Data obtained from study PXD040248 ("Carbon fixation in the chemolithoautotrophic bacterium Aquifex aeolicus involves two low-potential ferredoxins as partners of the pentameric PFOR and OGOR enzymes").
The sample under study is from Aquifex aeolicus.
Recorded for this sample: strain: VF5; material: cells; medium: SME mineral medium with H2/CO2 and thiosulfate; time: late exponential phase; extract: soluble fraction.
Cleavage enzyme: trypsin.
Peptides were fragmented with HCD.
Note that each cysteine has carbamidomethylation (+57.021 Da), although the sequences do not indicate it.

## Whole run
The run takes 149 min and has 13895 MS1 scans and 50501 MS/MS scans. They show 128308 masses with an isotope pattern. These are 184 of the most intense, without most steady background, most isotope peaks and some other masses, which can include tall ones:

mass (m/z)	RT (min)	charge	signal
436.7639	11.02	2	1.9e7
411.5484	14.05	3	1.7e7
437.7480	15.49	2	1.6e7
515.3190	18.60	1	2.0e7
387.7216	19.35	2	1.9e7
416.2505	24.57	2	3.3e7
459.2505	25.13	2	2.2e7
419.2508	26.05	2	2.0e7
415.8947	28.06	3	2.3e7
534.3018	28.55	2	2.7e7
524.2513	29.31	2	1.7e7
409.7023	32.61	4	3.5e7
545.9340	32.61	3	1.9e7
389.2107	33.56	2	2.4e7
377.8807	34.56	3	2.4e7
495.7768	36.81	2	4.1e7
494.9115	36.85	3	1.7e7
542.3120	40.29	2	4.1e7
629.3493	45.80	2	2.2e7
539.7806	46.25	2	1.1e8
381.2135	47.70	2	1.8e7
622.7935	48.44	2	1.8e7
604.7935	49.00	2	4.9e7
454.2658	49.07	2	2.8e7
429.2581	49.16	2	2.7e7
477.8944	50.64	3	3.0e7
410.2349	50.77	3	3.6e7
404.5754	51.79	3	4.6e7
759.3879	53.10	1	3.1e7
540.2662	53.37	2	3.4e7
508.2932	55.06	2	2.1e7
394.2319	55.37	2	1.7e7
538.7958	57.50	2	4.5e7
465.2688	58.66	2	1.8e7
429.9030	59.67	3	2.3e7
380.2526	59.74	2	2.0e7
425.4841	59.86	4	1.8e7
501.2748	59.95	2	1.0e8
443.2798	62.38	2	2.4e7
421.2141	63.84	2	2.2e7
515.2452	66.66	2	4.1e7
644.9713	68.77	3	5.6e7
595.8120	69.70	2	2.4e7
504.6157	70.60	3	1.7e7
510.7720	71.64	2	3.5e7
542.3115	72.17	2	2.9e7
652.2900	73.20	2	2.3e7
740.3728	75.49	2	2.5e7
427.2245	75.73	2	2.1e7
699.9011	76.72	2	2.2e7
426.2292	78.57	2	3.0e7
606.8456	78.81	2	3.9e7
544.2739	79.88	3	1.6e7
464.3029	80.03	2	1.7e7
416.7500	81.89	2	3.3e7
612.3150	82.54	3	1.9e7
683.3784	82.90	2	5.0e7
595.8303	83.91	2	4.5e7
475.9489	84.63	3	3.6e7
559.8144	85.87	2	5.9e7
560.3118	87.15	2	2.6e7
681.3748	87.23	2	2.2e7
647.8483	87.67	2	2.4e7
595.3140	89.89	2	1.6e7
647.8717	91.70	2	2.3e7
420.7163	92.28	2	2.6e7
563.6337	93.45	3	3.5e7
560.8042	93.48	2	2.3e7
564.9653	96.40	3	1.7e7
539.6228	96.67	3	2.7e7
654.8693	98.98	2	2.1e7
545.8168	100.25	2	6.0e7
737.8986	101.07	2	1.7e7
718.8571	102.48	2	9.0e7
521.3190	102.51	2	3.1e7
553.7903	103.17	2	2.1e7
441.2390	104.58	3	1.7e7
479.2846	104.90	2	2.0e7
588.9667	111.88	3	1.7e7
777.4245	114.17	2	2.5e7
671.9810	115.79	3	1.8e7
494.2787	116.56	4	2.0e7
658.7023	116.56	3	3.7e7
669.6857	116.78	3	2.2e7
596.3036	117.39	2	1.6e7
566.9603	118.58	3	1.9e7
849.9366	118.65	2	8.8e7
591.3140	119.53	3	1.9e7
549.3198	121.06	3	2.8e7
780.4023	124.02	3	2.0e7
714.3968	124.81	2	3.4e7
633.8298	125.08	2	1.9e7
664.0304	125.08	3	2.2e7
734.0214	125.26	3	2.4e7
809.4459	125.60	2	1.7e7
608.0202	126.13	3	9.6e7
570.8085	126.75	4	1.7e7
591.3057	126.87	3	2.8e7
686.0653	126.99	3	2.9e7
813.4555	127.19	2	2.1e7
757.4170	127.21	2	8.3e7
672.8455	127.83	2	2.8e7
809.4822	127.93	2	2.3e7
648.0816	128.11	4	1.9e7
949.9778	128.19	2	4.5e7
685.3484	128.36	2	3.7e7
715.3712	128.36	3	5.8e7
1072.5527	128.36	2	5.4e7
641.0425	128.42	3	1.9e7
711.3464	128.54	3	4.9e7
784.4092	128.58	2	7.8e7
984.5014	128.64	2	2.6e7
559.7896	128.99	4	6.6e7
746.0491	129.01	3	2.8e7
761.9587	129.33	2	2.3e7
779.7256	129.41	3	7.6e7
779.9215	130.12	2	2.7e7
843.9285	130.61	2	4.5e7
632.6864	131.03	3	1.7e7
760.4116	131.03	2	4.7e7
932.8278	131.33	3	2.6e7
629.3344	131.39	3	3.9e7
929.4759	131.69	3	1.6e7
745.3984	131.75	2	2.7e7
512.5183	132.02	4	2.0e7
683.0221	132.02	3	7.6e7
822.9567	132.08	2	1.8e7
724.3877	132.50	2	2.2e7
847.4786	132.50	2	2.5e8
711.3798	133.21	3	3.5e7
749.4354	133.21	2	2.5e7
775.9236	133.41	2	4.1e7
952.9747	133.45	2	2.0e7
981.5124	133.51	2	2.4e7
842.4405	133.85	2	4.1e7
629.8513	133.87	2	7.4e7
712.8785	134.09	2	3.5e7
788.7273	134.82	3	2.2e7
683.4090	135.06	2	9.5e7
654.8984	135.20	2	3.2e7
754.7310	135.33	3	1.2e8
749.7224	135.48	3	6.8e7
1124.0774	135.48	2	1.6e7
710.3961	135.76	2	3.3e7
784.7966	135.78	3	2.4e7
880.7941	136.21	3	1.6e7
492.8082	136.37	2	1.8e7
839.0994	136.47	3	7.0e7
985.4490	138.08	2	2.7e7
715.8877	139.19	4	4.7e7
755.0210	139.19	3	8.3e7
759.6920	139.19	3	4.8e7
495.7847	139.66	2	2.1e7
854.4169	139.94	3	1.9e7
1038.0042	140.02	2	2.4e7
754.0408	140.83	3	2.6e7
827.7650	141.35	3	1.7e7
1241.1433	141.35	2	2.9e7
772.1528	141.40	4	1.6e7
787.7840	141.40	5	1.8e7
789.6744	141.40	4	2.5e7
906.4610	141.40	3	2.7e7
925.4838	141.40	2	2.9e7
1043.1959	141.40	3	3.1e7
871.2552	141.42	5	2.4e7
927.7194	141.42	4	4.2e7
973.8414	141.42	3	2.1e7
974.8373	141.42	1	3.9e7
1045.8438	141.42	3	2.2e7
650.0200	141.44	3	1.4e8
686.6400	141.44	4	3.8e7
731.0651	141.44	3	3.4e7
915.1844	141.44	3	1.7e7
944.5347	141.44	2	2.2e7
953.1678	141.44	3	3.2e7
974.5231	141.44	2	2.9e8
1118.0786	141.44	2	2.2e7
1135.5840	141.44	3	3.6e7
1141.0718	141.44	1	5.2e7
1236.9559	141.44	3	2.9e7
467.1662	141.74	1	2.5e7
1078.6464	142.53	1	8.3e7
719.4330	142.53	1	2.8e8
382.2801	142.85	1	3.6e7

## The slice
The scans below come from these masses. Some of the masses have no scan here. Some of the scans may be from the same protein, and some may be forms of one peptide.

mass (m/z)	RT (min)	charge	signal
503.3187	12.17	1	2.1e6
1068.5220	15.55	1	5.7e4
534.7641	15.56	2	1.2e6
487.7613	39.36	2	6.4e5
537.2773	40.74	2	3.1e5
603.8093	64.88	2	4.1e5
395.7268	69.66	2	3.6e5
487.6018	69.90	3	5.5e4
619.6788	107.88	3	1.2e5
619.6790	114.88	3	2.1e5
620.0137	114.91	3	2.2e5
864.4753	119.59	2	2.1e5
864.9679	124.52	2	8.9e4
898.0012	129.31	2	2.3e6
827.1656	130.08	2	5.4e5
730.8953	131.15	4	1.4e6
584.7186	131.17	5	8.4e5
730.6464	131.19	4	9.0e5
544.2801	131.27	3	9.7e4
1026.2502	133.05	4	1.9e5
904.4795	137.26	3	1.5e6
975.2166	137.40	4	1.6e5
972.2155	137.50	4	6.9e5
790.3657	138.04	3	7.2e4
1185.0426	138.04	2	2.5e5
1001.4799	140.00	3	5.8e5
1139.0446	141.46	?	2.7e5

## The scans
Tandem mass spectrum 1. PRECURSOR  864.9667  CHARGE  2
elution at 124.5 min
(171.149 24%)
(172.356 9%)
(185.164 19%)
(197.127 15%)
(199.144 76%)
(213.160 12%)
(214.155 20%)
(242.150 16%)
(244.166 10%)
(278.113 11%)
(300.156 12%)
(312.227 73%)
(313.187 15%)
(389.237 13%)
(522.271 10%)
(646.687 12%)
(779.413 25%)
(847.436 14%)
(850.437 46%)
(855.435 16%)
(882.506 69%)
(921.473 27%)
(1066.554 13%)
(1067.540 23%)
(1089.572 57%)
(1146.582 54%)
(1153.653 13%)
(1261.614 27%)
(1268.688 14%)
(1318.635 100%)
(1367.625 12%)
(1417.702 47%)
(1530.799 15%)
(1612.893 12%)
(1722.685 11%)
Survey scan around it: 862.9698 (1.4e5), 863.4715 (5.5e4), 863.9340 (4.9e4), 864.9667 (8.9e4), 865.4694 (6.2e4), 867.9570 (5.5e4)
Marked peaks:
ion	m/z
y4+	522.271
y7+	779.413
y8+	850.437
y9+	921.473
y11+	1089.572
y12+	1146.582
y13+	1261.614
y14+	1318.635
y15+	1417.702
y16+	1530.799
b2+	199.144
b3+	312.227
a2+	171.149
internal VI-CO	185.164
internal VI	213.160
internal AVE	300.156
Assignment: VVIVGN(deam)GPAAASAVEAFR
Posterior probability: 99%
Alternative assignments: n/a
Source protein: NADH oxidase (nox, O67007)

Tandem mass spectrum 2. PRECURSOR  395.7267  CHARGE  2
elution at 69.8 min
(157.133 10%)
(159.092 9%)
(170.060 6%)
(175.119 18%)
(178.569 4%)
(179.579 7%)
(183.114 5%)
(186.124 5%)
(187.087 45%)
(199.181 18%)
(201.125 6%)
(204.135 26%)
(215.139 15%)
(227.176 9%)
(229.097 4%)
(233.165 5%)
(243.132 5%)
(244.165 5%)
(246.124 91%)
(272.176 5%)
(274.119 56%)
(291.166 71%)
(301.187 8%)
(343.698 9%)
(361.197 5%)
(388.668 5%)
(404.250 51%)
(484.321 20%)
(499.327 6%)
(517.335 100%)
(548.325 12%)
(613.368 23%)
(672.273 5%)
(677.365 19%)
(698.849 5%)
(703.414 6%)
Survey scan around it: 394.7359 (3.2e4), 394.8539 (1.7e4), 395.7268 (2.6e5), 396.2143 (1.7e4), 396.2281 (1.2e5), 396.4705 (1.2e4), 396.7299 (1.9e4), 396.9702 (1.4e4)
Marked peaks:
ion	m/z
y2+	204.135
y3+	291.166
y4+	404.250
y5+	517.335
y6+	703.414
b2+	274.119
y2-H2O+	186.124
y5-H2O+	499.327
y6-NH3++	343.698
a2+	246.124
internal LS-H2O	183.114
internal IL-CO	199.181
internal LS	201.125
internal IL	227.176
imm. W	159.092
Assignment: SWILSGK
Posterior probability: 99%
Alternative assignments: n/a
Source protein: NADH oxidase (nox, O67007)

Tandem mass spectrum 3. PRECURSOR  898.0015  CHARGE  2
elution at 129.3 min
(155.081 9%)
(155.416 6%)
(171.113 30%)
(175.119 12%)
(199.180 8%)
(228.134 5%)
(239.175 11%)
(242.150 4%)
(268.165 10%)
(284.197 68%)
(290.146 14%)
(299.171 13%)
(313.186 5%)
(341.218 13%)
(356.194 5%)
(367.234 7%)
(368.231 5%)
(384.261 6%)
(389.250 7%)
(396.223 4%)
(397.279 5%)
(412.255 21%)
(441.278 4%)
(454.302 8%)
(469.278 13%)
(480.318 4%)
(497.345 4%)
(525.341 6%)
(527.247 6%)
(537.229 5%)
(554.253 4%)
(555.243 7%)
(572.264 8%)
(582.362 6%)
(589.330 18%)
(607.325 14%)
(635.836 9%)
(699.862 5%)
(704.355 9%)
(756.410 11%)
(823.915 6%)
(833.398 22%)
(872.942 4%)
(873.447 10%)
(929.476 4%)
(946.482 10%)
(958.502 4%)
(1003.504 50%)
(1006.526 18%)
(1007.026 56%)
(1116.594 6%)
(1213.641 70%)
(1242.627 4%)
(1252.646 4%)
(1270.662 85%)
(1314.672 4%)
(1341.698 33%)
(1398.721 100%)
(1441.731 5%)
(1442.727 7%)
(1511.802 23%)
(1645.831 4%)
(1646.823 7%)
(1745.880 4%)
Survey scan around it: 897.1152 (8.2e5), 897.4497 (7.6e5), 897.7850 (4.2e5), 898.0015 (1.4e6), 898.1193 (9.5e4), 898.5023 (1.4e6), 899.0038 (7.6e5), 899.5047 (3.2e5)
Marked peaks:
ion	m/z
y1+	175.119
y3+	389.250
y5+	589.330
y6+	704.355
y7+	833.398
y8+	946.482
y9+	1003.504
y10+	1116.594
y11+	1213.641
y11++	607.325
y12+	1270.662
y12++	635.836
y13+	1341.698
y14+	1398.721
y14++	699.862
y15+	1511.802
y15++	756.410
b2+	171.113
b3+	284.197
b4+	397.279
b5+	454.302
b6+	525.341
b7+	582.362
y12-H2O+	1252.646
a6+	497.345
internal GP	155.081
internal IGA	242.150
internal GPI	268.165
internal IGAG	299.171
Assignment: AVIIGAGPIGIEDAETLR
Posterior probability: 99%
Alternative assignments: n/a
Source protein: NADH oxidase (nox, O67007)

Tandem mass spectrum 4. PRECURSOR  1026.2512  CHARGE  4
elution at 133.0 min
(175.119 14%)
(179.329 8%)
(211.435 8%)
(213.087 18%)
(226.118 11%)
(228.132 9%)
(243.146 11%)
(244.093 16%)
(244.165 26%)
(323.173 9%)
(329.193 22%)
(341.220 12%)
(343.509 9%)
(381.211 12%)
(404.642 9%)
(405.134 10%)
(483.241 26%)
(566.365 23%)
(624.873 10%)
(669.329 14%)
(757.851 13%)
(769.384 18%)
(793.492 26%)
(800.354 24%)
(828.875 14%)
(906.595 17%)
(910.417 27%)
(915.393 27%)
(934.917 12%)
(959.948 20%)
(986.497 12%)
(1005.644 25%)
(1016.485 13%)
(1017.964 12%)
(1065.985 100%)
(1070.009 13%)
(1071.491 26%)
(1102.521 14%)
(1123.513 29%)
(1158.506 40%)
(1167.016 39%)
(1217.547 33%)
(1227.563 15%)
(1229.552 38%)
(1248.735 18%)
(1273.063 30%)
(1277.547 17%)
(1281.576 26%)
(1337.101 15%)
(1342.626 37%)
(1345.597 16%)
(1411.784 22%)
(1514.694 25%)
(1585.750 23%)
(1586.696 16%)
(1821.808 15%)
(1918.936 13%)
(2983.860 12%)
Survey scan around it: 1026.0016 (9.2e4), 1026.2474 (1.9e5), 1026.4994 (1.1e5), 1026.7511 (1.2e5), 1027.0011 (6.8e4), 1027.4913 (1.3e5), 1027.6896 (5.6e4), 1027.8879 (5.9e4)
Marked peaks:
ion	m/z
y1+	175.119
y4+	483.241
y5+	669.329
y6+	800.354
y7+	915.393
y9+	1071.491
y10+	1158.506
y11+	1229.552
y12+	1342.626
y14+	1514.694
y14++	757.851
y16++	828.875
y17++	910.417
y18++	959.948
y20++	1065.985
y21++	1123.513
y22++	1167.016
y23++	1217.547
y24++	1281.576
y25++	1345.597
b2+	228.132
b5+	566.365
b8+	793.492
b10+	1005.644
b12+	1248.735
b12++	624.873
b13+	1411.784
y24-NH3++	1273.063
y25-NH3++	1337.101
internal DP	213.087
internal NK	243.146
internal NE	244.093
internal IGGI	341.220
Assignment: LNKPIGGILVNEYQQTSDPDVYAAGDIASGVDMWGNHR via the M+1 peak
Posterior probability: 99%
Alternative assignments: n/a
Source protein: NADH oxidase (nox, O67007)

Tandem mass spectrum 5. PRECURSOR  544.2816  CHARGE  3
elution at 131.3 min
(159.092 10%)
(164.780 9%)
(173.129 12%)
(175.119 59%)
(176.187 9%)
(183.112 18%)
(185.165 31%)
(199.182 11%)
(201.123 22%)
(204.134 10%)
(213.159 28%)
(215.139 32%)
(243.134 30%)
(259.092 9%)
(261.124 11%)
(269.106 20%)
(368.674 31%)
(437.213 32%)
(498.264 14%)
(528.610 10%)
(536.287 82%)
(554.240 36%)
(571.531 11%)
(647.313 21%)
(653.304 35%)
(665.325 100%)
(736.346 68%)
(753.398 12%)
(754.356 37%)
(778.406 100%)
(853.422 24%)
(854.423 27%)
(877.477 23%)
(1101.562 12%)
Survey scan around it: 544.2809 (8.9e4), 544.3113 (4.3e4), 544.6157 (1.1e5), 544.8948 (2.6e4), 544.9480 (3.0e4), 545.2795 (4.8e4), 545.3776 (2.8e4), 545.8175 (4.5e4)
Marked peaks:
ion	m/z
y1+	175.119
y3+	437.213
y4+	536.287
y5+	665.325
y6+	778.406
y7+	877.477
b2+	269.106
b5+	554.240
b6+	653.304
b7+	754.356
b8+	853.422
y5-H2O+	647.313
b7-H2O+	736.346
b7-H2O++	368.674
internal VT-CO	173.129
internal VT-H2O	183.112
internal VI-CO	185.165
internal VT	201.123
internal VI	213.159
internal IE-CO	215.139
internal IE	243.134
Assignment: HMGIDVTVIEVFDR
Posterior probability: 99%
Alternative assignments: n/a
Source protein: NADH oxidase (nox, O67007)

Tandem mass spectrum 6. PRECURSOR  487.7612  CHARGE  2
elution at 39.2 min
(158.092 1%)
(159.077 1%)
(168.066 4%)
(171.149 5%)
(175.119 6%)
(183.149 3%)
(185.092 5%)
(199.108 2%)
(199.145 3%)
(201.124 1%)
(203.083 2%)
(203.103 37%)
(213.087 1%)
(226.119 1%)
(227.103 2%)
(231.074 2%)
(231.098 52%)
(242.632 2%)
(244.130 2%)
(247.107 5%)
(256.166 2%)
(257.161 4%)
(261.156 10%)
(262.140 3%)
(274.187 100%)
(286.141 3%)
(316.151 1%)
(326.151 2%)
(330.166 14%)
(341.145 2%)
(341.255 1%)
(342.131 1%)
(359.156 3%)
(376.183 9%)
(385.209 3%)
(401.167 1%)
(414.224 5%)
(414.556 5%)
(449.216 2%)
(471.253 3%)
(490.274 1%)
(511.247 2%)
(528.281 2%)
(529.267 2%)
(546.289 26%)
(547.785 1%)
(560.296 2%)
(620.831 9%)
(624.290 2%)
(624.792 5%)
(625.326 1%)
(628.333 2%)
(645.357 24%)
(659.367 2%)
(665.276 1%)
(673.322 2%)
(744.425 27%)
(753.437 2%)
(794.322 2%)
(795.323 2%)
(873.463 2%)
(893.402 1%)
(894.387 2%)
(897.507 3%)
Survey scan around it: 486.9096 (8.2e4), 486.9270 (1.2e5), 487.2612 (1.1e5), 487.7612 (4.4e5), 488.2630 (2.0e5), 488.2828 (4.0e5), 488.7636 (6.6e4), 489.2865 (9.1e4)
Marked peaks:
ion	m/z
y2+	261.156
y3+	376.183
y5+	546.289
y6+	645.357
y7+	744.425
y8+	873.463
b2+	231.098
b3+	330.166
y2-NH3+	244.130
y3-NH3+	359.156
y4-H2O+	471.253
y5-H2O+	528.281
y5-NH3+	529.267
y6-NH3+	628.333
b2-H2O+	213.087
a2+	203.103
internal VV-CO	171.149
internal VV	199.145
internal VVG	256.166
internal GID	286.141
internal EVVG	385.209
Assignment: TEVVGIDNK
Posterior probability: 99%
Alternative assignments: n/a
Source protein: NADH oxidase (nox, O67007)

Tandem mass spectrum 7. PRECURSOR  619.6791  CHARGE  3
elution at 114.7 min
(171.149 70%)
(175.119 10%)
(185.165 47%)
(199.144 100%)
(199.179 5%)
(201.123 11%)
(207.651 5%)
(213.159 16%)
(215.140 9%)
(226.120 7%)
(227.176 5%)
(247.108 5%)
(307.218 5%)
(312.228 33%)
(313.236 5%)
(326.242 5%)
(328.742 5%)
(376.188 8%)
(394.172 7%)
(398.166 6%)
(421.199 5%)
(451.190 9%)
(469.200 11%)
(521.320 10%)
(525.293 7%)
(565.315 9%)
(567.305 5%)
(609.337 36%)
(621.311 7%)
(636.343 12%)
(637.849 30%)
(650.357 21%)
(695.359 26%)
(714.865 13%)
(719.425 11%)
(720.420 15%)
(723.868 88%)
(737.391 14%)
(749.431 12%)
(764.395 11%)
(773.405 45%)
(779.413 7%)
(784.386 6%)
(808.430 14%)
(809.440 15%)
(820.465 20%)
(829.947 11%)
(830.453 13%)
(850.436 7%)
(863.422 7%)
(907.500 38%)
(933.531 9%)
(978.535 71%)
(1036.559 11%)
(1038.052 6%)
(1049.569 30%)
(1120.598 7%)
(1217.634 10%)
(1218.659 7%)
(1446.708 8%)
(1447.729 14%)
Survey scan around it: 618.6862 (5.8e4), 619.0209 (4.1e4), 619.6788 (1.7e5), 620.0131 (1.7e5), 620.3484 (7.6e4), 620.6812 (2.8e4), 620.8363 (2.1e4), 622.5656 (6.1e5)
Relative to scan 1, this peptide measures about 128.10 Da heavier. Shared peaks include scan 1's b2+ and b3+. Shifted by that mass: scan 1's y4+ to 650.357 (y5+ here), y7+ to 907.500 (y8+ here), y8+ to 978.535 (y9+ here), y9+ to 1049.569 (y10+ here).
Marked peaks:
ion	m/z
y4+	521.320
y5+	650.357
y6+	749.431
y7+	820.465
y8+	907.500
y9+	978.535
y10+	1049.569
y10++	525.293
y11+	1120.598
y12++	609.337
y13++	637.849
y14++	695.359
y15++	723.868
y16++	773.405
y17++	829.947
b2+	199.144
b3+	312.228
y15-H2O++	714.865
y16-H2O++	764.395
a2+	171.149
internal VI-CO	185.165
internal VI	213.159
internal GPA	226.120
y17++ isotope	830.453
Assignment: VVIVGN(deam)GPAAASAVEAFRK
Posterior probability: 99%
Alternative assignments: n/a
Source protein: NADH oxidase (nox, O67007)

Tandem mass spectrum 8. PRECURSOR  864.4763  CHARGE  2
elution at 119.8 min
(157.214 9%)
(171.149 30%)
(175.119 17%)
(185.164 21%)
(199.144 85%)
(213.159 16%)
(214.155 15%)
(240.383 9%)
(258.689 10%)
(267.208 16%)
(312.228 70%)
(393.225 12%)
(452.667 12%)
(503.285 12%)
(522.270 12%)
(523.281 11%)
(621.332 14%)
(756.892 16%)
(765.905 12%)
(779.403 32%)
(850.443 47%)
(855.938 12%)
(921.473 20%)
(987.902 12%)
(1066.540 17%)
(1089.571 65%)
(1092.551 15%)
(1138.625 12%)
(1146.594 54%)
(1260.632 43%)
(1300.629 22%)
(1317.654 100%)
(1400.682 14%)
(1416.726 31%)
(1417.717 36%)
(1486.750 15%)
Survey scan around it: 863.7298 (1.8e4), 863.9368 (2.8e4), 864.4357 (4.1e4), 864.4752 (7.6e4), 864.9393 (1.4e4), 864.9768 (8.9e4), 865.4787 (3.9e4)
Compared with scan 1, the neutral mass is about 0.98 Da lighter. Recurring here: scan 1's b2+, b3+, y4+, y7+, y8+, y9+, y11+ and y12+. Shifted by that mass: that scan's y13+ to 1260.632, y14+ to 1317.654, y15+ to 1416.726.
Marked peaks:
ion	m/z
y1+	175.119
y3+	393.225
y4+	522.270
y5+	621.332
y7+	779.403
y8+	850.443
y9+	921.473
y11+	1089.571
y12+	1146.594
y13+	1260.632
y14+	1317.654
y15+	1416.726
b2+	199.144
b3+	312.228
y14-NH3+	1300.629
y16-NH3++	756.892
a2+	171.149
internal VI-CO	185.164
internal VI	213.159
y15+ isotope	1417.717
Assignment: VVIVGNGPAAASAVEAFR
Posterior probability: 99%
Alternative assignments: n/a
Source protein: NADH oxidase (nox, O67007)

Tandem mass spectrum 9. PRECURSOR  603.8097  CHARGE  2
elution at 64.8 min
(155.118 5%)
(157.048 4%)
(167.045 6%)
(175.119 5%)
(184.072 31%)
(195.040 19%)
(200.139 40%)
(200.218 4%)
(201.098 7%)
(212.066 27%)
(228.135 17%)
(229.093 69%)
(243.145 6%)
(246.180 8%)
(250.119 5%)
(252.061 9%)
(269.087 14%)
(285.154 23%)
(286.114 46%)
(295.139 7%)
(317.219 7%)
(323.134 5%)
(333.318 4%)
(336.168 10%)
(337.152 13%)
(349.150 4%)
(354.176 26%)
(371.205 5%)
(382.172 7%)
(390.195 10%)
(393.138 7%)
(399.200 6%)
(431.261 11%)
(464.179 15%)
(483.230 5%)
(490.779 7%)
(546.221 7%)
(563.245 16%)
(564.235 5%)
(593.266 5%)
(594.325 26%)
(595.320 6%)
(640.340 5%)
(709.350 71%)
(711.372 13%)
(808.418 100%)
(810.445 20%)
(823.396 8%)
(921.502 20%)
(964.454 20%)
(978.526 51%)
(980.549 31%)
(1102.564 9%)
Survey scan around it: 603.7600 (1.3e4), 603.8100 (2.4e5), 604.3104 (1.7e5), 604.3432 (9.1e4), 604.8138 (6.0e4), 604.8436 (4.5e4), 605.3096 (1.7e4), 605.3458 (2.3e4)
Marked peaks:
ion	m/z
y2+	246.180
y3+	317.219
y4+	431.261
y5+	594.325
y6+	709.350
y7+	808.418
y8+	921.502
y9+	978.526
b2+	229.093
b3+	286.114
b4+	399.200
b2-NH3+	212.066
b3-NH3+	269.087
b4-NH3+	382.172
a2+	201.098
a4+	371.205
internal NGL	285.154
internal YNA	349.150
internal DYN	393.138
internal DYNA	464.179
Assignment: NNGLVDYNAVK
Posterior probability: 99%
Alternative assignments: n/a
Source protein: NADH oxidase (nox, O67007)

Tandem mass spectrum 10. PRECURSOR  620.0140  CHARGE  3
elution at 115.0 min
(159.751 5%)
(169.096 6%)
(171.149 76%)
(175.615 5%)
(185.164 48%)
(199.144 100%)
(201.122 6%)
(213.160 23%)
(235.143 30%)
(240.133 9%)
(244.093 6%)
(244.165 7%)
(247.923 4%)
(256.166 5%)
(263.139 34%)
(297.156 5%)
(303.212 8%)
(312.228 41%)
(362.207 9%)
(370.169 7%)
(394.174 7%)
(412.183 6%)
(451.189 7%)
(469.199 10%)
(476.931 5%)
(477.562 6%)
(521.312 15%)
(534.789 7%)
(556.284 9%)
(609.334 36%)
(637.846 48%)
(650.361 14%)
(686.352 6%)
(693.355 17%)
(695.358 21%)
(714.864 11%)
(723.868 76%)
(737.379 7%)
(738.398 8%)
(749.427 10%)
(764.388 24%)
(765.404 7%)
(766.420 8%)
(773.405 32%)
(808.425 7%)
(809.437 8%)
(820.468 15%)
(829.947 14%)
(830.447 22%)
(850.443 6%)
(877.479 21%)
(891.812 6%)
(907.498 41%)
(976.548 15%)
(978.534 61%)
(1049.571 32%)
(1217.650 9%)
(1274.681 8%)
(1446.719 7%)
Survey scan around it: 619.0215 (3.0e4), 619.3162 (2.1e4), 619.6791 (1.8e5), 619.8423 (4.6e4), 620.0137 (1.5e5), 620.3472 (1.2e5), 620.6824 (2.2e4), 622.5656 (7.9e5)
Marked peaks:
ion	m/z
y2+	303.212
y4+	521.312
y5+	650.361
y6+	749.427
y7+	820.468
y8+	907.498
y9+	978.534
y10+	1049.571
y12+	1217.650
y12++	609.334
y13+	1274.681
y13++	637.846
y14++	695.358
y15+	1446.719
y15++	723.868
y16++	773.405
y17++	829.947
b2+	199.144
b3+	312.228
y14-H2O++	686.352
y15-H2O++	714.864
y16-H2O++	764.388
a2+	171.149
internal PA	169.096
internal VI-CO	185.164
internal VI	213.160
internal PAA	240.133
internal GPAA	297.156
y17++ isotope	830.447
Assignment: VVIVGN(deam)GPAAASAVEAFRK via the M+1 peak
Posterior probability: 90%
Alternative assignments: n/a
Source protein: NADH oxidase (nox, O67007)

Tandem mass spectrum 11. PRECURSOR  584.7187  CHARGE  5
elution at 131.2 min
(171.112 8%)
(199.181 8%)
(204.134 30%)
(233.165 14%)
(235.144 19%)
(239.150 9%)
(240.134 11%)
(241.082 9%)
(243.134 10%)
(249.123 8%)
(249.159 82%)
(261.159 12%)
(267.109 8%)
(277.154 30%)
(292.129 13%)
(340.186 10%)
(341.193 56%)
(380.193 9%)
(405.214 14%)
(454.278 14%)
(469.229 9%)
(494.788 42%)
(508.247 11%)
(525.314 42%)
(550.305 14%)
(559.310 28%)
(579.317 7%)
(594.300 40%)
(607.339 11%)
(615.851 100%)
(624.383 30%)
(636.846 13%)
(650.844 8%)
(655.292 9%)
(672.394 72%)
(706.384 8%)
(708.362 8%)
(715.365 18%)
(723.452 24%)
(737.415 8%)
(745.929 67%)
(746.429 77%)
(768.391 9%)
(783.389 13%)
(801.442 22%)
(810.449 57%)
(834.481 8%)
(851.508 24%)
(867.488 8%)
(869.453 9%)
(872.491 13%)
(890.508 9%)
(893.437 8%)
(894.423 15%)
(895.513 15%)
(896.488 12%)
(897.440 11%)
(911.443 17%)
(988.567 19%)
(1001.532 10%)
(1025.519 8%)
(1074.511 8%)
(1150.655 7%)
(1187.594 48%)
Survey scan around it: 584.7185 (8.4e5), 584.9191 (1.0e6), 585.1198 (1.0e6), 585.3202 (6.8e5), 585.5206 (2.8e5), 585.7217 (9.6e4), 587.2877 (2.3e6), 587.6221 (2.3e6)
Marked peaks:
ion	m/z
y2+	204.134
y3+	341.193
y4+	454.278
y5+	525.314
y6+	624.383
y7+	723.452
y8+	851.508
y9+	988.567
y9++	494.788
y10++	559.310
y11++	615.851
y12++	672.394
y13++	745.929
y14++	810.449
b2+	277.154
b3+	405.214
b7+	872.491
b8+	1001.532
b10+	1187.594
b10++	594.300
b11++	650.844
b12++	715.365
y8-NH3+	834.481
y10-H2O++	550.305
y11-NH3++	607.339
y13-NH3++	737.415
y14-H2O++	801.442
a2+	249.159
internal GI	171.112
internal FL-CO	233.165
internal LE	243.134
internal FL	261.159
internal EH	267.109
internal YQ	292.129
internal PLE	340.186
internal LEH	380.193
internal PLEE	469.229
internal PLEEEG	655.292
y13++ isotope	746.429
Assignment: LYQKPLEEEGIEFLLEHQVVAIHGK
Posterior probability: 99%
Alternative assignments: n/a
Source protein: NADH oxidase (nox, O67007)

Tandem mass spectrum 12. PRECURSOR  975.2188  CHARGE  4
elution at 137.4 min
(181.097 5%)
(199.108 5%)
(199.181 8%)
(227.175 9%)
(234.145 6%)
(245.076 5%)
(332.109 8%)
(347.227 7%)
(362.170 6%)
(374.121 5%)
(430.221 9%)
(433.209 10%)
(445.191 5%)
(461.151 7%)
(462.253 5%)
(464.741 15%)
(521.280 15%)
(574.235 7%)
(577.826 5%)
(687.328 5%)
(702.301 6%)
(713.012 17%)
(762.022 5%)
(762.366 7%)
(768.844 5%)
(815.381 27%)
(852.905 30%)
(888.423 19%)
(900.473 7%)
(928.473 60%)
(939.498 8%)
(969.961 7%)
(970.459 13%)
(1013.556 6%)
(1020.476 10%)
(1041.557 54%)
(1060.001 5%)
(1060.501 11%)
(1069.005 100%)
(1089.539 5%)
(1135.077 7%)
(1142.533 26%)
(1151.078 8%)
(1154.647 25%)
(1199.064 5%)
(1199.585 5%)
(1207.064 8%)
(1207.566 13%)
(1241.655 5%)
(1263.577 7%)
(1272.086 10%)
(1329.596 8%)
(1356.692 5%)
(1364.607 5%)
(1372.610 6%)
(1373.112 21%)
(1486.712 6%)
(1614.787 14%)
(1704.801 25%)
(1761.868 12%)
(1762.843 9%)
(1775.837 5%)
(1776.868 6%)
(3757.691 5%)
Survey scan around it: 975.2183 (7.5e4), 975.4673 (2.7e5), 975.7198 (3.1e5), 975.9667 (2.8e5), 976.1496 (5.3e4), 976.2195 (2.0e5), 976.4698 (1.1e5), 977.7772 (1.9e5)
Marked peaks:
ion	m/z
y2+	234.145
y3+	347.227
y4+	462.253
y14+	1704.801
y14++	852.905
y15+	1775.837
y15++	888.423
y16++	969.961
y17++	1020.476
y18++	1069.005
y18+++	713.012
y19++	1142.533
y19+++	762.022
y20++	1207.064
y23++	1372.610
b6+	702.301
b7+	815.381
b8+	928.473
b8++	464.741
b9+	1041.557
b9++	521.280
b10+	1154.647
b10++	577.826
b11+	1241.655
b12+	1356.692
b14+	1614.787
b15+	1761.868
y18-H2O++	1060.001
y18-NH3++	1060.501
a8+	900.473
a9+	1013.556
internal PT-H2O	181.097
internal PT	199.108
internal II-CO	199.181
internal II	227.175
internal DE	245.076
internal DSE	332.109
internal PTY	362.170
internal DEE	374.121
internal PTYA	433.209
internal DSEI	445.191
internal SDEE	461.151
y16++ isotope	970.459
y20++ isotope	1207.566
Assignment: VDRDSEIIILSDEEFPTYAPNCME(me)NVIRDDISK
Posterior probability: 30%
Alternative assignments: VDRDSEIIILSDEEFPTYAPNCMENVIRD(me)DISK, 30%; VDRDSEIIILSDEEFPTYAPNCMENVIR(me)DDISK, 20%; VDRDSEIIILSDEEFPTYAPNCMENVIRDD(me)ISK, 5%; something else, 15%
Source protein: NADH oxidase (nox, O67007)

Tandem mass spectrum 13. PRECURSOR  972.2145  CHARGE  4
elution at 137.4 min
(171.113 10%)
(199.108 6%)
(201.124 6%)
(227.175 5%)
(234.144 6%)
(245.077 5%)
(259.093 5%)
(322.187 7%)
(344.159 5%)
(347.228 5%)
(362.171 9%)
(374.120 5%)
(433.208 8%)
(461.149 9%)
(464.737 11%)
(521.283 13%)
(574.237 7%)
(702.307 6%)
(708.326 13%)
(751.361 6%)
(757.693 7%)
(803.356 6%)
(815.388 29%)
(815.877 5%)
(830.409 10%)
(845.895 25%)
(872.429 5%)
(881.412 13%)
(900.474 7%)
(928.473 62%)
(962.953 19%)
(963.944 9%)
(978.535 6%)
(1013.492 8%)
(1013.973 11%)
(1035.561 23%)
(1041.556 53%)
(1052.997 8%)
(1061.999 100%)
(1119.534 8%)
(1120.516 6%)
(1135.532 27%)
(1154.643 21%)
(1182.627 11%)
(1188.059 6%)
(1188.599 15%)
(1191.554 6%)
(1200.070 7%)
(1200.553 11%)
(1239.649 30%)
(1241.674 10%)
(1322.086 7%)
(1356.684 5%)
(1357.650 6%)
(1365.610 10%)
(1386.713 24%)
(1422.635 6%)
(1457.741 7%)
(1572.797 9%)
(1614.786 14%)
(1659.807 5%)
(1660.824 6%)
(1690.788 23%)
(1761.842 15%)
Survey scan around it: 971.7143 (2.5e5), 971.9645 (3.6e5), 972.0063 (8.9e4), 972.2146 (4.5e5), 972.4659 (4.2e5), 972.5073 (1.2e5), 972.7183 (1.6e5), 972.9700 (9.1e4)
Marked peaks:
ion	m/z
y2+	234.144
y3+	347.228
y10+	1188.599
y14+	1690.788
y14++	845.895
y15++	881.412
y16++	962.953
y18+++	708.326
y19++	1135.532
y20++	1200.070
y22++	1322.086
y23++	1365.610
b6+	702.307
b7+	815.388
b8+	928.473
b8++	464.737
b9+	1041.556
b9++	521.283
b10+	1154.643
b11+	1241.674
b12+	1356.684
b14+	1614.786
b15+	1761.842
b18++	1061.999
y20-NH3++	1191.554
b15-H2O++	872.429
b18-H2O++	1052.997
a8+	900.474
internal PT-CO	171.113
internal PT	199.108
internal LS	201.124
internal II	227.175
internal DE	245.077
internal EE	259.093
internal PTY-H2O	344.159
internal PTY	362.171
internal DEE	374.120
internal PTYA	433.208
internal SDEE	461.149
Assignment: VDRDSEIIILSDEEFPTYAPNCMENVIRDDISK via the M+2 peak
Posterior probability: 99%
Alternative assignments: n/a
Source protein: NADH oxidase (nox, O67007)

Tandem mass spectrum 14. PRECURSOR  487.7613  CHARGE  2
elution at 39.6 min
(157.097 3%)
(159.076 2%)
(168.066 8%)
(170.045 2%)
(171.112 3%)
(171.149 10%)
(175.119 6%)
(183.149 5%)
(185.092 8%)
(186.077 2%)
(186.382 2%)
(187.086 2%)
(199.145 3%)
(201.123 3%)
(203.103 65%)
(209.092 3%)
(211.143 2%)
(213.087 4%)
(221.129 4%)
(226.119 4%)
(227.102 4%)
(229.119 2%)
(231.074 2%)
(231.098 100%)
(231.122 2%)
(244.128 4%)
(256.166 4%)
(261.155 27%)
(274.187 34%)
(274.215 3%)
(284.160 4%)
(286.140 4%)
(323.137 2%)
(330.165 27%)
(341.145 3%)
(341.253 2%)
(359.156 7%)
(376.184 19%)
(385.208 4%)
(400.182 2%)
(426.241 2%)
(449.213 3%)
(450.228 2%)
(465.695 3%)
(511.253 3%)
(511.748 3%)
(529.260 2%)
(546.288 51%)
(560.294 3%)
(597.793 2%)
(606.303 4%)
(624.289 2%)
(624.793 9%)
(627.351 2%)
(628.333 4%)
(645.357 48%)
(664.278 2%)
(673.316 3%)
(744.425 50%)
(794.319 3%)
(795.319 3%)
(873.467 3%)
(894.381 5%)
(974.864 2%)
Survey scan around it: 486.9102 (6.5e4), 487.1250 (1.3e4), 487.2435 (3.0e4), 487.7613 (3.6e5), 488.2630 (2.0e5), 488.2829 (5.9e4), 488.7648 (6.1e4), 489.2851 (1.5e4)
Same precursor as scan 6 and at about the same time. The peaks in common include scan 6's b2+, b3+, y2+, y3+, y5+, y6+, y7+ and y8+.
Marked peaks:
ion	m/z
y2+	261.155
y3+	376.184
y5+	546.288
y6+	645.357
y7+	744.425
y8+	873.467
b2+	231.098
b3+	330.165
y2-NH3+	244.128
y3-NH3+	359.156
y5-NH3+	529.260
y6-H2O+	627.351
y6-NH3+	628.333
b2-H2O+	213.087
a2+	203.103
internal VG	157.097
internal GI	171.112
internal VV-CO	171.149
internal VV	199.145
internal EV-CO	201.123
internal EV	229.119
internal VVG	256.166
internal GID	286.140
internal EVVG	385.208
internal GIDN	400.182
Assignment: TEVVGIDNK
Posterior probability: 99%
Alternative assignments: n/a
Source protein: NADH oxidase (nox, O67007)

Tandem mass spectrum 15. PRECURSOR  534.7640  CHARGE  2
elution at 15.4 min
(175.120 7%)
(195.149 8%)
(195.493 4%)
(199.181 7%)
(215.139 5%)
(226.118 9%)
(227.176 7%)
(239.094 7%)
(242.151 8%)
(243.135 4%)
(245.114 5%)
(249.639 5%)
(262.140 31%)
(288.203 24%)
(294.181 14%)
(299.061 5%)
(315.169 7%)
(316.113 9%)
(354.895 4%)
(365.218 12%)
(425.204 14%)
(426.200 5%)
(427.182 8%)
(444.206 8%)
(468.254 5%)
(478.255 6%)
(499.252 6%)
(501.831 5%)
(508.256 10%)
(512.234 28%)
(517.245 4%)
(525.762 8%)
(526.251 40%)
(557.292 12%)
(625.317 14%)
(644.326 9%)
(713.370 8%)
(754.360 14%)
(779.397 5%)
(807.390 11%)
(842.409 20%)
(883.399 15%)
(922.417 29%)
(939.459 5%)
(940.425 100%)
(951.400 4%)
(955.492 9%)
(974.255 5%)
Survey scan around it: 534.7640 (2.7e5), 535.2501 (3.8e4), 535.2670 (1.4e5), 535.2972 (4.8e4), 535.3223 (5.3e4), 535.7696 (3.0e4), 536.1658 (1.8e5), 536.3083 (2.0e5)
Marked peaks:
ion	m/z
y2+	262.140
y3+	425.204
y4+	512.234
y5+	625.317
y6+	754.360
y7+	883.399
y8+	940.425
b3+	315.169
b4+	444.206
b5+	557.292
b6+	644.326
b7+	807.390
b8+	922.417
y2-NH3+	245.114
b4-H2O+	426.200
b4-NH3+	427.182
a7+	779.397
precursor-H2O++	525.762
precursor-NH3++	526.251
internal EI-CO	215.139
internal EI	243.135
internal GEE	316.113
Assignment: KGEEISYDK
Posterior probability: 99%
Alternative assignments: n/a
Source protein: NADH oxidase (nox, O67007)

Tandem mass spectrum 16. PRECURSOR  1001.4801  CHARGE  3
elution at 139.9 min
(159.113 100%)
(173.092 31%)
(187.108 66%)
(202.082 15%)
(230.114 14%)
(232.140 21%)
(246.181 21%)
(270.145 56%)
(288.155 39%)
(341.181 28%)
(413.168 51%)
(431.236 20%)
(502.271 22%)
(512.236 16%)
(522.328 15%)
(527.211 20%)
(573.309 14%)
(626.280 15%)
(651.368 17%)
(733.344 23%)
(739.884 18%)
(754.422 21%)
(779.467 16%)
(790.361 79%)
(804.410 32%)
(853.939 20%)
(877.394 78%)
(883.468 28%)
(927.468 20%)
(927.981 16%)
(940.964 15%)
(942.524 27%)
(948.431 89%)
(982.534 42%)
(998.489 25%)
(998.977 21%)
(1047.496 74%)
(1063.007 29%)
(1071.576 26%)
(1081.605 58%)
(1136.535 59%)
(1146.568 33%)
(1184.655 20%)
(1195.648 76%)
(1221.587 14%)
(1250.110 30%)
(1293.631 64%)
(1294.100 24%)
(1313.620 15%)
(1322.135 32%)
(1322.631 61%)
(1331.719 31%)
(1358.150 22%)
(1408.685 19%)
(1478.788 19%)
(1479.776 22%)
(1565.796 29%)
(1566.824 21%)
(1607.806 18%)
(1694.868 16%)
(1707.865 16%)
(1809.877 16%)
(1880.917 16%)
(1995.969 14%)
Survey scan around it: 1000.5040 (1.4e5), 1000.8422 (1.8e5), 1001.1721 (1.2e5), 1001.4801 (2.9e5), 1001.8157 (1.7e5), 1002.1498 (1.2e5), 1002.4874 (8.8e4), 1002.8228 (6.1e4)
Marked peaks:
ion	m/z
y2+	246.181
y4+	522.328
y5+	651.368
y6+	779.467
y7+	942.524
y8+	1071.576
y9+	1184.655
y10+	1331.719
y11+	1478.788
y12+	1565.796
y13+	1694.868
y14+	1809.877
y15+	1880.917
y15++	940.964
y16+	1995.969
y16++	998.489
y17++	1063.007
y18++	1136.535
y20++	1221.587
y21++	1250.110
y22++	1293.631
y23++	1322.135
b2+	187.108
b3+	288.155
y23-NH3++	1313.620
b3-H2O+	270.145
b4-H2O+	341.181
a2+	159.113
internal TA	173.092
internal GSG	202.082
internal TAG	230.114
y23++ isotope	1322.631
Assignment: SVTAGSGGLFEDADESFFLEYKEYLVK via the M+1 peak
Posterior probability: 99%
Alternative assignments: n/a
Source protein: NADH oxidase (nox, O67007)

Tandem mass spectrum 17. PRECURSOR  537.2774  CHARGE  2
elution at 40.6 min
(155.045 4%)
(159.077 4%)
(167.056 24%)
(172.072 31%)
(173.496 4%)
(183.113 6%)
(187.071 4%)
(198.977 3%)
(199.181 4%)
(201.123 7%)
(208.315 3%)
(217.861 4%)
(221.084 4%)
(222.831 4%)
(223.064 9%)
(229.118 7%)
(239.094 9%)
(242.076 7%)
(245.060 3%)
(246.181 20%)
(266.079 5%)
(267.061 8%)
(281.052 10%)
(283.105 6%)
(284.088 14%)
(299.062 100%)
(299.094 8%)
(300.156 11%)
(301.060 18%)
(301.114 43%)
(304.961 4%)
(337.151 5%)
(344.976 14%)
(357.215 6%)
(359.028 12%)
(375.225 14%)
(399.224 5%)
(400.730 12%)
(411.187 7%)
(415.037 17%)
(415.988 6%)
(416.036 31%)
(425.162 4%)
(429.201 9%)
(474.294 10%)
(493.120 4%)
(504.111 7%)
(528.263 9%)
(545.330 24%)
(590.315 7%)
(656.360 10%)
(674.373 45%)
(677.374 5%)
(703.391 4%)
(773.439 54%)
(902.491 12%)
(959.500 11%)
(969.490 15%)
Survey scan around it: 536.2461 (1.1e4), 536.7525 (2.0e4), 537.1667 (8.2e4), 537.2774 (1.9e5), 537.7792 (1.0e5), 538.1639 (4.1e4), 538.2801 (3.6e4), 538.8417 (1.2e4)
Marked peaks:
ion	m/z
y2+	246.181
y3+	375.225
y4+	474.294
y5+	545.330
y6+	674.373
y7+	773.439
y8+	902.491
y9+	959.500
b2+	172.072
b3+	301.114
y3-H2O+	357.215
y6-H2O+	656.360
b2-NH3+	155.045
b3-H2O+	283.105
b3-NH3+	284.088
internal GE-CO	159.077
internal GE	187.071
internal EV-CO	201.123
internal EV	229.118
internal VEA	300.156
internal VEAV	399.224
internal EVEA	429.201
Assignment: NGEVEAVEVK
Posterior probability: 99%
Alternative assignments: n/a
Source protein: NADH oxidase (nox, O67007)

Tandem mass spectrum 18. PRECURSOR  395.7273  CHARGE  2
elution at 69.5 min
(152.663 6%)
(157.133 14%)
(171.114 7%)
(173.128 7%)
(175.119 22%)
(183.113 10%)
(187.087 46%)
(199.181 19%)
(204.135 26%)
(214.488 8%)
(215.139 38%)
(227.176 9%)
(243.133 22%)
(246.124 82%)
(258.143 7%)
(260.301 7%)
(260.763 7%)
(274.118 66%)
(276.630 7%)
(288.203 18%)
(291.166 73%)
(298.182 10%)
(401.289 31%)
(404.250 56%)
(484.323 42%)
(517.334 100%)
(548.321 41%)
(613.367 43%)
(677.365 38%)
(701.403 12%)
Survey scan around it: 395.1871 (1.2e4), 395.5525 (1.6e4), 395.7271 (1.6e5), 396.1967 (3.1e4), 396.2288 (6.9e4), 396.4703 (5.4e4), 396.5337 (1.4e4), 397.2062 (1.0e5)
The same precursor as scan 2 and at about the same time. Recurring here: that scan's b2+, y2+, y3+, y4+ and y5+.
Marked peaks:
ion	m/z
y2+	204.135
y3+	291.166
y4+	404.250
y5+	517.334
b2+	274.118
a2+	246.124
internal IL-CO	199.181
internal IL	227.176
internal LSG	258.143
Assignment: SWILSGK
Posterior probability: 98%
Alternative assignments: n/a
Source protein: NADH oxidase (nox, O67007)

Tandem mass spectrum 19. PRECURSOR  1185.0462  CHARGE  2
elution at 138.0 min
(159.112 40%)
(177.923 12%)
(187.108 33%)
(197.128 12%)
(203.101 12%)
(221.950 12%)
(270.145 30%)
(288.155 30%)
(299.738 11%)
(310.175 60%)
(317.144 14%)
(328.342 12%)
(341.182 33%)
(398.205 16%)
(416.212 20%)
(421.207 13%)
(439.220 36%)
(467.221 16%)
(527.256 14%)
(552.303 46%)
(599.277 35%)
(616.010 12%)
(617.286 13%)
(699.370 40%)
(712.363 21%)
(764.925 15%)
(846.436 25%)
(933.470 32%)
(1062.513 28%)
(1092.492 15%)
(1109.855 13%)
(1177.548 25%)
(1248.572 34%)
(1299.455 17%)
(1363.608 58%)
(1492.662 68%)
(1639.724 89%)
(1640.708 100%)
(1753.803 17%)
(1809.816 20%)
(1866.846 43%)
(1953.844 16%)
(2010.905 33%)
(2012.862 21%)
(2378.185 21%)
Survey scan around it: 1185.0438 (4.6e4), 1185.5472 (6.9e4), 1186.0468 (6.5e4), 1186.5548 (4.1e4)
Marked peaks:
ion	m/z
y2+	310.175
y3+	439.220
y4+	552.303
y5+	699.370
y6+	846.436
y7+	933.470
y8+	1062.513
y9+	1177.548
y10+	1248.572
y11+	1363.608
y12+	1492.662
y13+	1639.724
y15+	1809.816
y16+	1866.846
y17+	1953.844
y18+	2010.905
b2+	187.108
b3+	288.155
b5+	416.212
b8+	617.286
y3-H2O+	421.207
b3-H2O+	270.145
b4-H2O+	341.182
b5-H2O+	398.205
b8-H2O+	599.277
b9-H2O+	712.363
a2+	159.112
internal TAGS	317.144
Assignment: SVTAGSGGLFEDADESFFLEYK
Posterior probability: 99%
Alternative assignments: n/a
Source protein: NADH oxidase (nox, O67007)

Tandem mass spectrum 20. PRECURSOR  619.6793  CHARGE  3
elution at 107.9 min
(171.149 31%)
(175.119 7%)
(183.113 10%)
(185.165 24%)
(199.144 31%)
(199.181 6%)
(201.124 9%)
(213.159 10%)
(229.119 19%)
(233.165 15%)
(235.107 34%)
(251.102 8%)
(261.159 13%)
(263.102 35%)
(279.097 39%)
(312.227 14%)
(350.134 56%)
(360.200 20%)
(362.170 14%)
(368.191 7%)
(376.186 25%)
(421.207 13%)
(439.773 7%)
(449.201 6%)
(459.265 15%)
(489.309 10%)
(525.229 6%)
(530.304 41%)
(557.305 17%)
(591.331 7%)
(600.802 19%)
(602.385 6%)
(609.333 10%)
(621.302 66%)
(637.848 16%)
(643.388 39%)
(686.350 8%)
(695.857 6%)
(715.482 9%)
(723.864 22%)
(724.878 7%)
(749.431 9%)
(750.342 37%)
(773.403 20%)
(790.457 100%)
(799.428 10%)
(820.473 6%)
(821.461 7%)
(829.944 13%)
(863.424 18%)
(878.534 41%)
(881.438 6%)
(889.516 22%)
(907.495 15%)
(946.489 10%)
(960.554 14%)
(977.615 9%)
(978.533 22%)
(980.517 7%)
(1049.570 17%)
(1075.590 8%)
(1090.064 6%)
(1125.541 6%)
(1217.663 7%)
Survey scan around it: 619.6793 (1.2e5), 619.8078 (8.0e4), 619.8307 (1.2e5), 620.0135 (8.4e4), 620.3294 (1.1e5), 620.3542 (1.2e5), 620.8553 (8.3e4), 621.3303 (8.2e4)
Same precursor as scan 7, but 7 min earlier. Recurring here: that scan's y8+, y9+, y10+, y12++, y13++, y15++, y16++ and y17++.
Marked peaks:
ion	m/z
y4++	261.159
y6+	749.431
y7+	820.473
y8+	907.495
y9+	978.533
y10+	1049.570
y12+	1217.663
y12++	609.333
y13++	637.848
y15++	723.864
y16++	773.403
y17++	829.944
b2+	199.144
b3+	312.227
y14-H2O++	686.350
a2+	171.149
Assignment: VVIVGN(deam)GPAAASAVEAFRK
Posterior probability: 98%
Alternative assignments: n/a
Source protein: NADH oxidase (nox, O67007)

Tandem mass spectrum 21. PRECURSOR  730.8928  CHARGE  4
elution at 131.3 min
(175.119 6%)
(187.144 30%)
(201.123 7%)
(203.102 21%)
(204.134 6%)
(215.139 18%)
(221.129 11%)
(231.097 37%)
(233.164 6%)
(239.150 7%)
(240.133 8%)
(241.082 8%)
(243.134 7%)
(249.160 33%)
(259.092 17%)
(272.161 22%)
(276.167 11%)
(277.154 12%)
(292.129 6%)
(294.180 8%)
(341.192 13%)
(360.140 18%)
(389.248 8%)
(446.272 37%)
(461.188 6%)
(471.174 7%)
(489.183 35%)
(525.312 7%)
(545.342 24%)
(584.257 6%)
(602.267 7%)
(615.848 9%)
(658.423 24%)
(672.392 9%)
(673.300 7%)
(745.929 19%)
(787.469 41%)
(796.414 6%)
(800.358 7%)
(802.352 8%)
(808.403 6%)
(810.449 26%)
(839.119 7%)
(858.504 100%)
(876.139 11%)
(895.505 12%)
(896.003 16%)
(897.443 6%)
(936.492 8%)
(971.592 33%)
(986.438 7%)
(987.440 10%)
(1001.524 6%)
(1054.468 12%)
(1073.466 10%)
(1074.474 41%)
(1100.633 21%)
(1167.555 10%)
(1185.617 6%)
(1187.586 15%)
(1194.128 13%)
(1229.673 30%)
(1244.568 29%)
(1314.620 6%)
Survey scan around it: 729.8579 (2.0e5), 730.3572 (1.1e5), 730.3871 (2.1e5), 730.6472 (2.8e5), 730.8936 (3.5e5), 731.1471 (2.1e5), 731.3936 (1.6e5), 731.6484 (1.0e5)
Marked peaks:
ion	m/z
y2+	204.134
y3+	341.192
y5+	525.312
y11++	615.848
y12++	672.392
y13++	745.929
y14++	810.449
y16++	895.505
y21++	1194.128
y21+++	796.414
y22+++	839.119
b2+	277.154
b8+	1001.524
b10+	1187.586
y21-NH3++	1185.617
a2+	249.160
y16++ isotope	896.003
Assignment: LYQKPLEEEGIEFLLEHQVVAIHGK via the M+1 peak
Posterior probability: 90%
Alternative assignments: n/a
Source protein: NADH oxidase (nox, O67007)

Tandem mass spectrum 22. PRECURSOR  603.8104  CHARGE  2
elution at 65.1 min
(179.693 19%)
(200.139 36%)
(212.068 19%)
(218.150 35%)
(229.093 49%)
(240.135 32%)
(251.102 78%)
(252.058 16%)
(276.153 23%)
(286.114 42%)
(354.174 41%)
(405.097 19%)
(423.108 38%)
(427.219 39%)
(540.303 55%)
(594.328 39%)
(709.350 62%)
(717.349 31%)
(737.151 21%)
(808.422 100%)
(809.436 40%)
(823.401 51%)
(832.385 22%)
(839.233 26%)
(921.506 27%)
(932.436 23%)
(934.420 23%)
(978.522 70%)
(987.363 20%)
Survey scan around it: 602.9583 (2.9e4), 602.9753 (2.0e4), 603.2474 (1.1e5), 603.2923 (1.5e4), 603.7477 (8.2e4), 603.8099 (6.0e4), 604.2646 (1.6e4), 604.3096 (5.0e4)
The same precursor as scan 9 and at about the same time. Shared peaks include that scan's b2+, b3+, y5+, y6+, y7+, y8+ and y9+.
Marked peaks:
ion	m/z
y5+	594.328
y6+	709.350
y7+	808.422
y8+	921.506
y9+	978.522
b2+	229.093
b3+	286.114
b2-NH3+	212.068
Assignment: NNGLVDYNAVK
Posterior probability: 99%
Alternative assignments: n/a
Source protein: NADH oxidase (nox, O67007)

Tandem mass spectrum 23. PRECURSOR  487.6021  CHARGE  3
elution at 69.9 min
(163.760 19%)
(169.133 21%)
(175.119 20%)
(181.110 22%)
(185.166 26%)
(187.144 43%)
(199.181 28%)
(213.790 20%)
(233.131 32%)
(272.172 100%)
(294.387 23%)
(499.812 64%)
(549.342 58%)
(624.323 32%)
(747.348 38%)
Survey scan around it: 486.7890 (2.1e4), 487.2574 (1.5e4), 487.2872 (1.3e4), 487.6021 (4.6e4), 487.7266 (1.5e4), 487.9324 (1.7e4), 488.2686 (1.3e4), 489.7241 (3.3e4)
Marked peaks:
ion	m/z
y1+	175.119
y2+	272.172
y9++	499.812
y10++	549.342
Assignment: TDM(ox)VIISTGVRPR
Posterior probability: 80%
Alternative assignments: something else, 20%
Source protein: NADH oxidase (nox, O67007), if the peptide is right

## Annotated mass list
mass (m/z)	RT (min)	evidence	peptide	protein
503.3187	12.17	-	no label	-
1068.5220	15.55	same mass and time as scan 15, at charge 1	KGEEISYDK	nox
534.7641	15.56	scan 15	KGEEISYDK	nox
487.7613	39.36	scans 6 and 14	TEVVGIDNK	nox
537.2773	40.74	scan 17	NGEVEAVEVK	nox
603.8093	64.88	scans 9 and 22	NNGLVDYNAVK	nox
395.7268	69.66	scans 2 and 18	SWILSGK	nox
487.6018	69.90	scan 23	TDM(ox)VIISTGVRPR (uncertain)	nox, if the peptide is right
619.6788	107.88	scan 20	VVIVGN(deam)GPAAASAVEAFRK	nox
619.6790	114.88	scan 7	VVIVGN(deam)GPAAASAVEAFRK	nox
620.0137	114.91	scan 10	VVIVGN(deam)GPAAASAVEAFRK via the M+1 peak	nox
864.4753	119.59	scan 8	VVIVGNGPAAASAVEAFR	nox
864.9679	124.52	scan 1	VVIVGN(deam)GPAAASAVEAFR	nox
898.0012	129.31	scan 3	AVIIGAGPIGIEDAETLR	nox
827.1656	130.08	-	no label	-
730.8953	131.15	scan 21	LYQKPLEEEGIEFLLEHQVVAIHGK via the M+1 peak	nox
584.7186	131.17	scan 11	LYQKPLEEEGIEFLLEHQVVAIHGK	nox
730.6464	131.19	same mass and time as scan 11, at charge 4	LYQKPLEEEGIEFLLEHQVVAIHGK	nox
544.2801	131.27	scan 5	HMGIDVTVIEVFDR	nox
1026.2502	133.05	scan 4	LNKPIGGILVNEYQQTSDPDVYAAGDIASGVDMWGNHR via the M+1 peak	nox
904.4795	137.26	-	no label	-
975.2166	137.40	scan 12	VDRDSEIIILSDEEFPTYAPNCME(me)NVIRDDISK (site uncertain)	nox
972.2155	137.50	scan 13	VDRDSEIIILSDEEFPTYAPNCMENVIRDDISK via the M+2 peak	nox
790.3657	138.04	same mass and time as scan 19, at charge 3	SVTAGSGGLFEDADESFFLEYK	nox
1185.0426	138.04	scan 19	SVTAGSGGLFEDADESFFLEYK	nox
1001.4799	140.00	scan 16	SVTAGSGGLFEDADESFFLEYKEYLVK via the M+1 peak	nox
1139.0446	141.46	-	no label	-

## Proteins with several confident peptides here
- Scans 1, 2, 3, 4, 5, 6, 7, 8, 9, 10, 11, 12, 13, 14, 15, 16, 17, 18, 19, 20, 21 and 22: 14 peptides of NADH oxidase (nox, O67007). These scans cover residues 3-54, 77-85, 93-101, 137-143, 147-178, 191-225, 266-303, 329-339 and 342-368 of its 474 residues. Scan 23 may belong here too.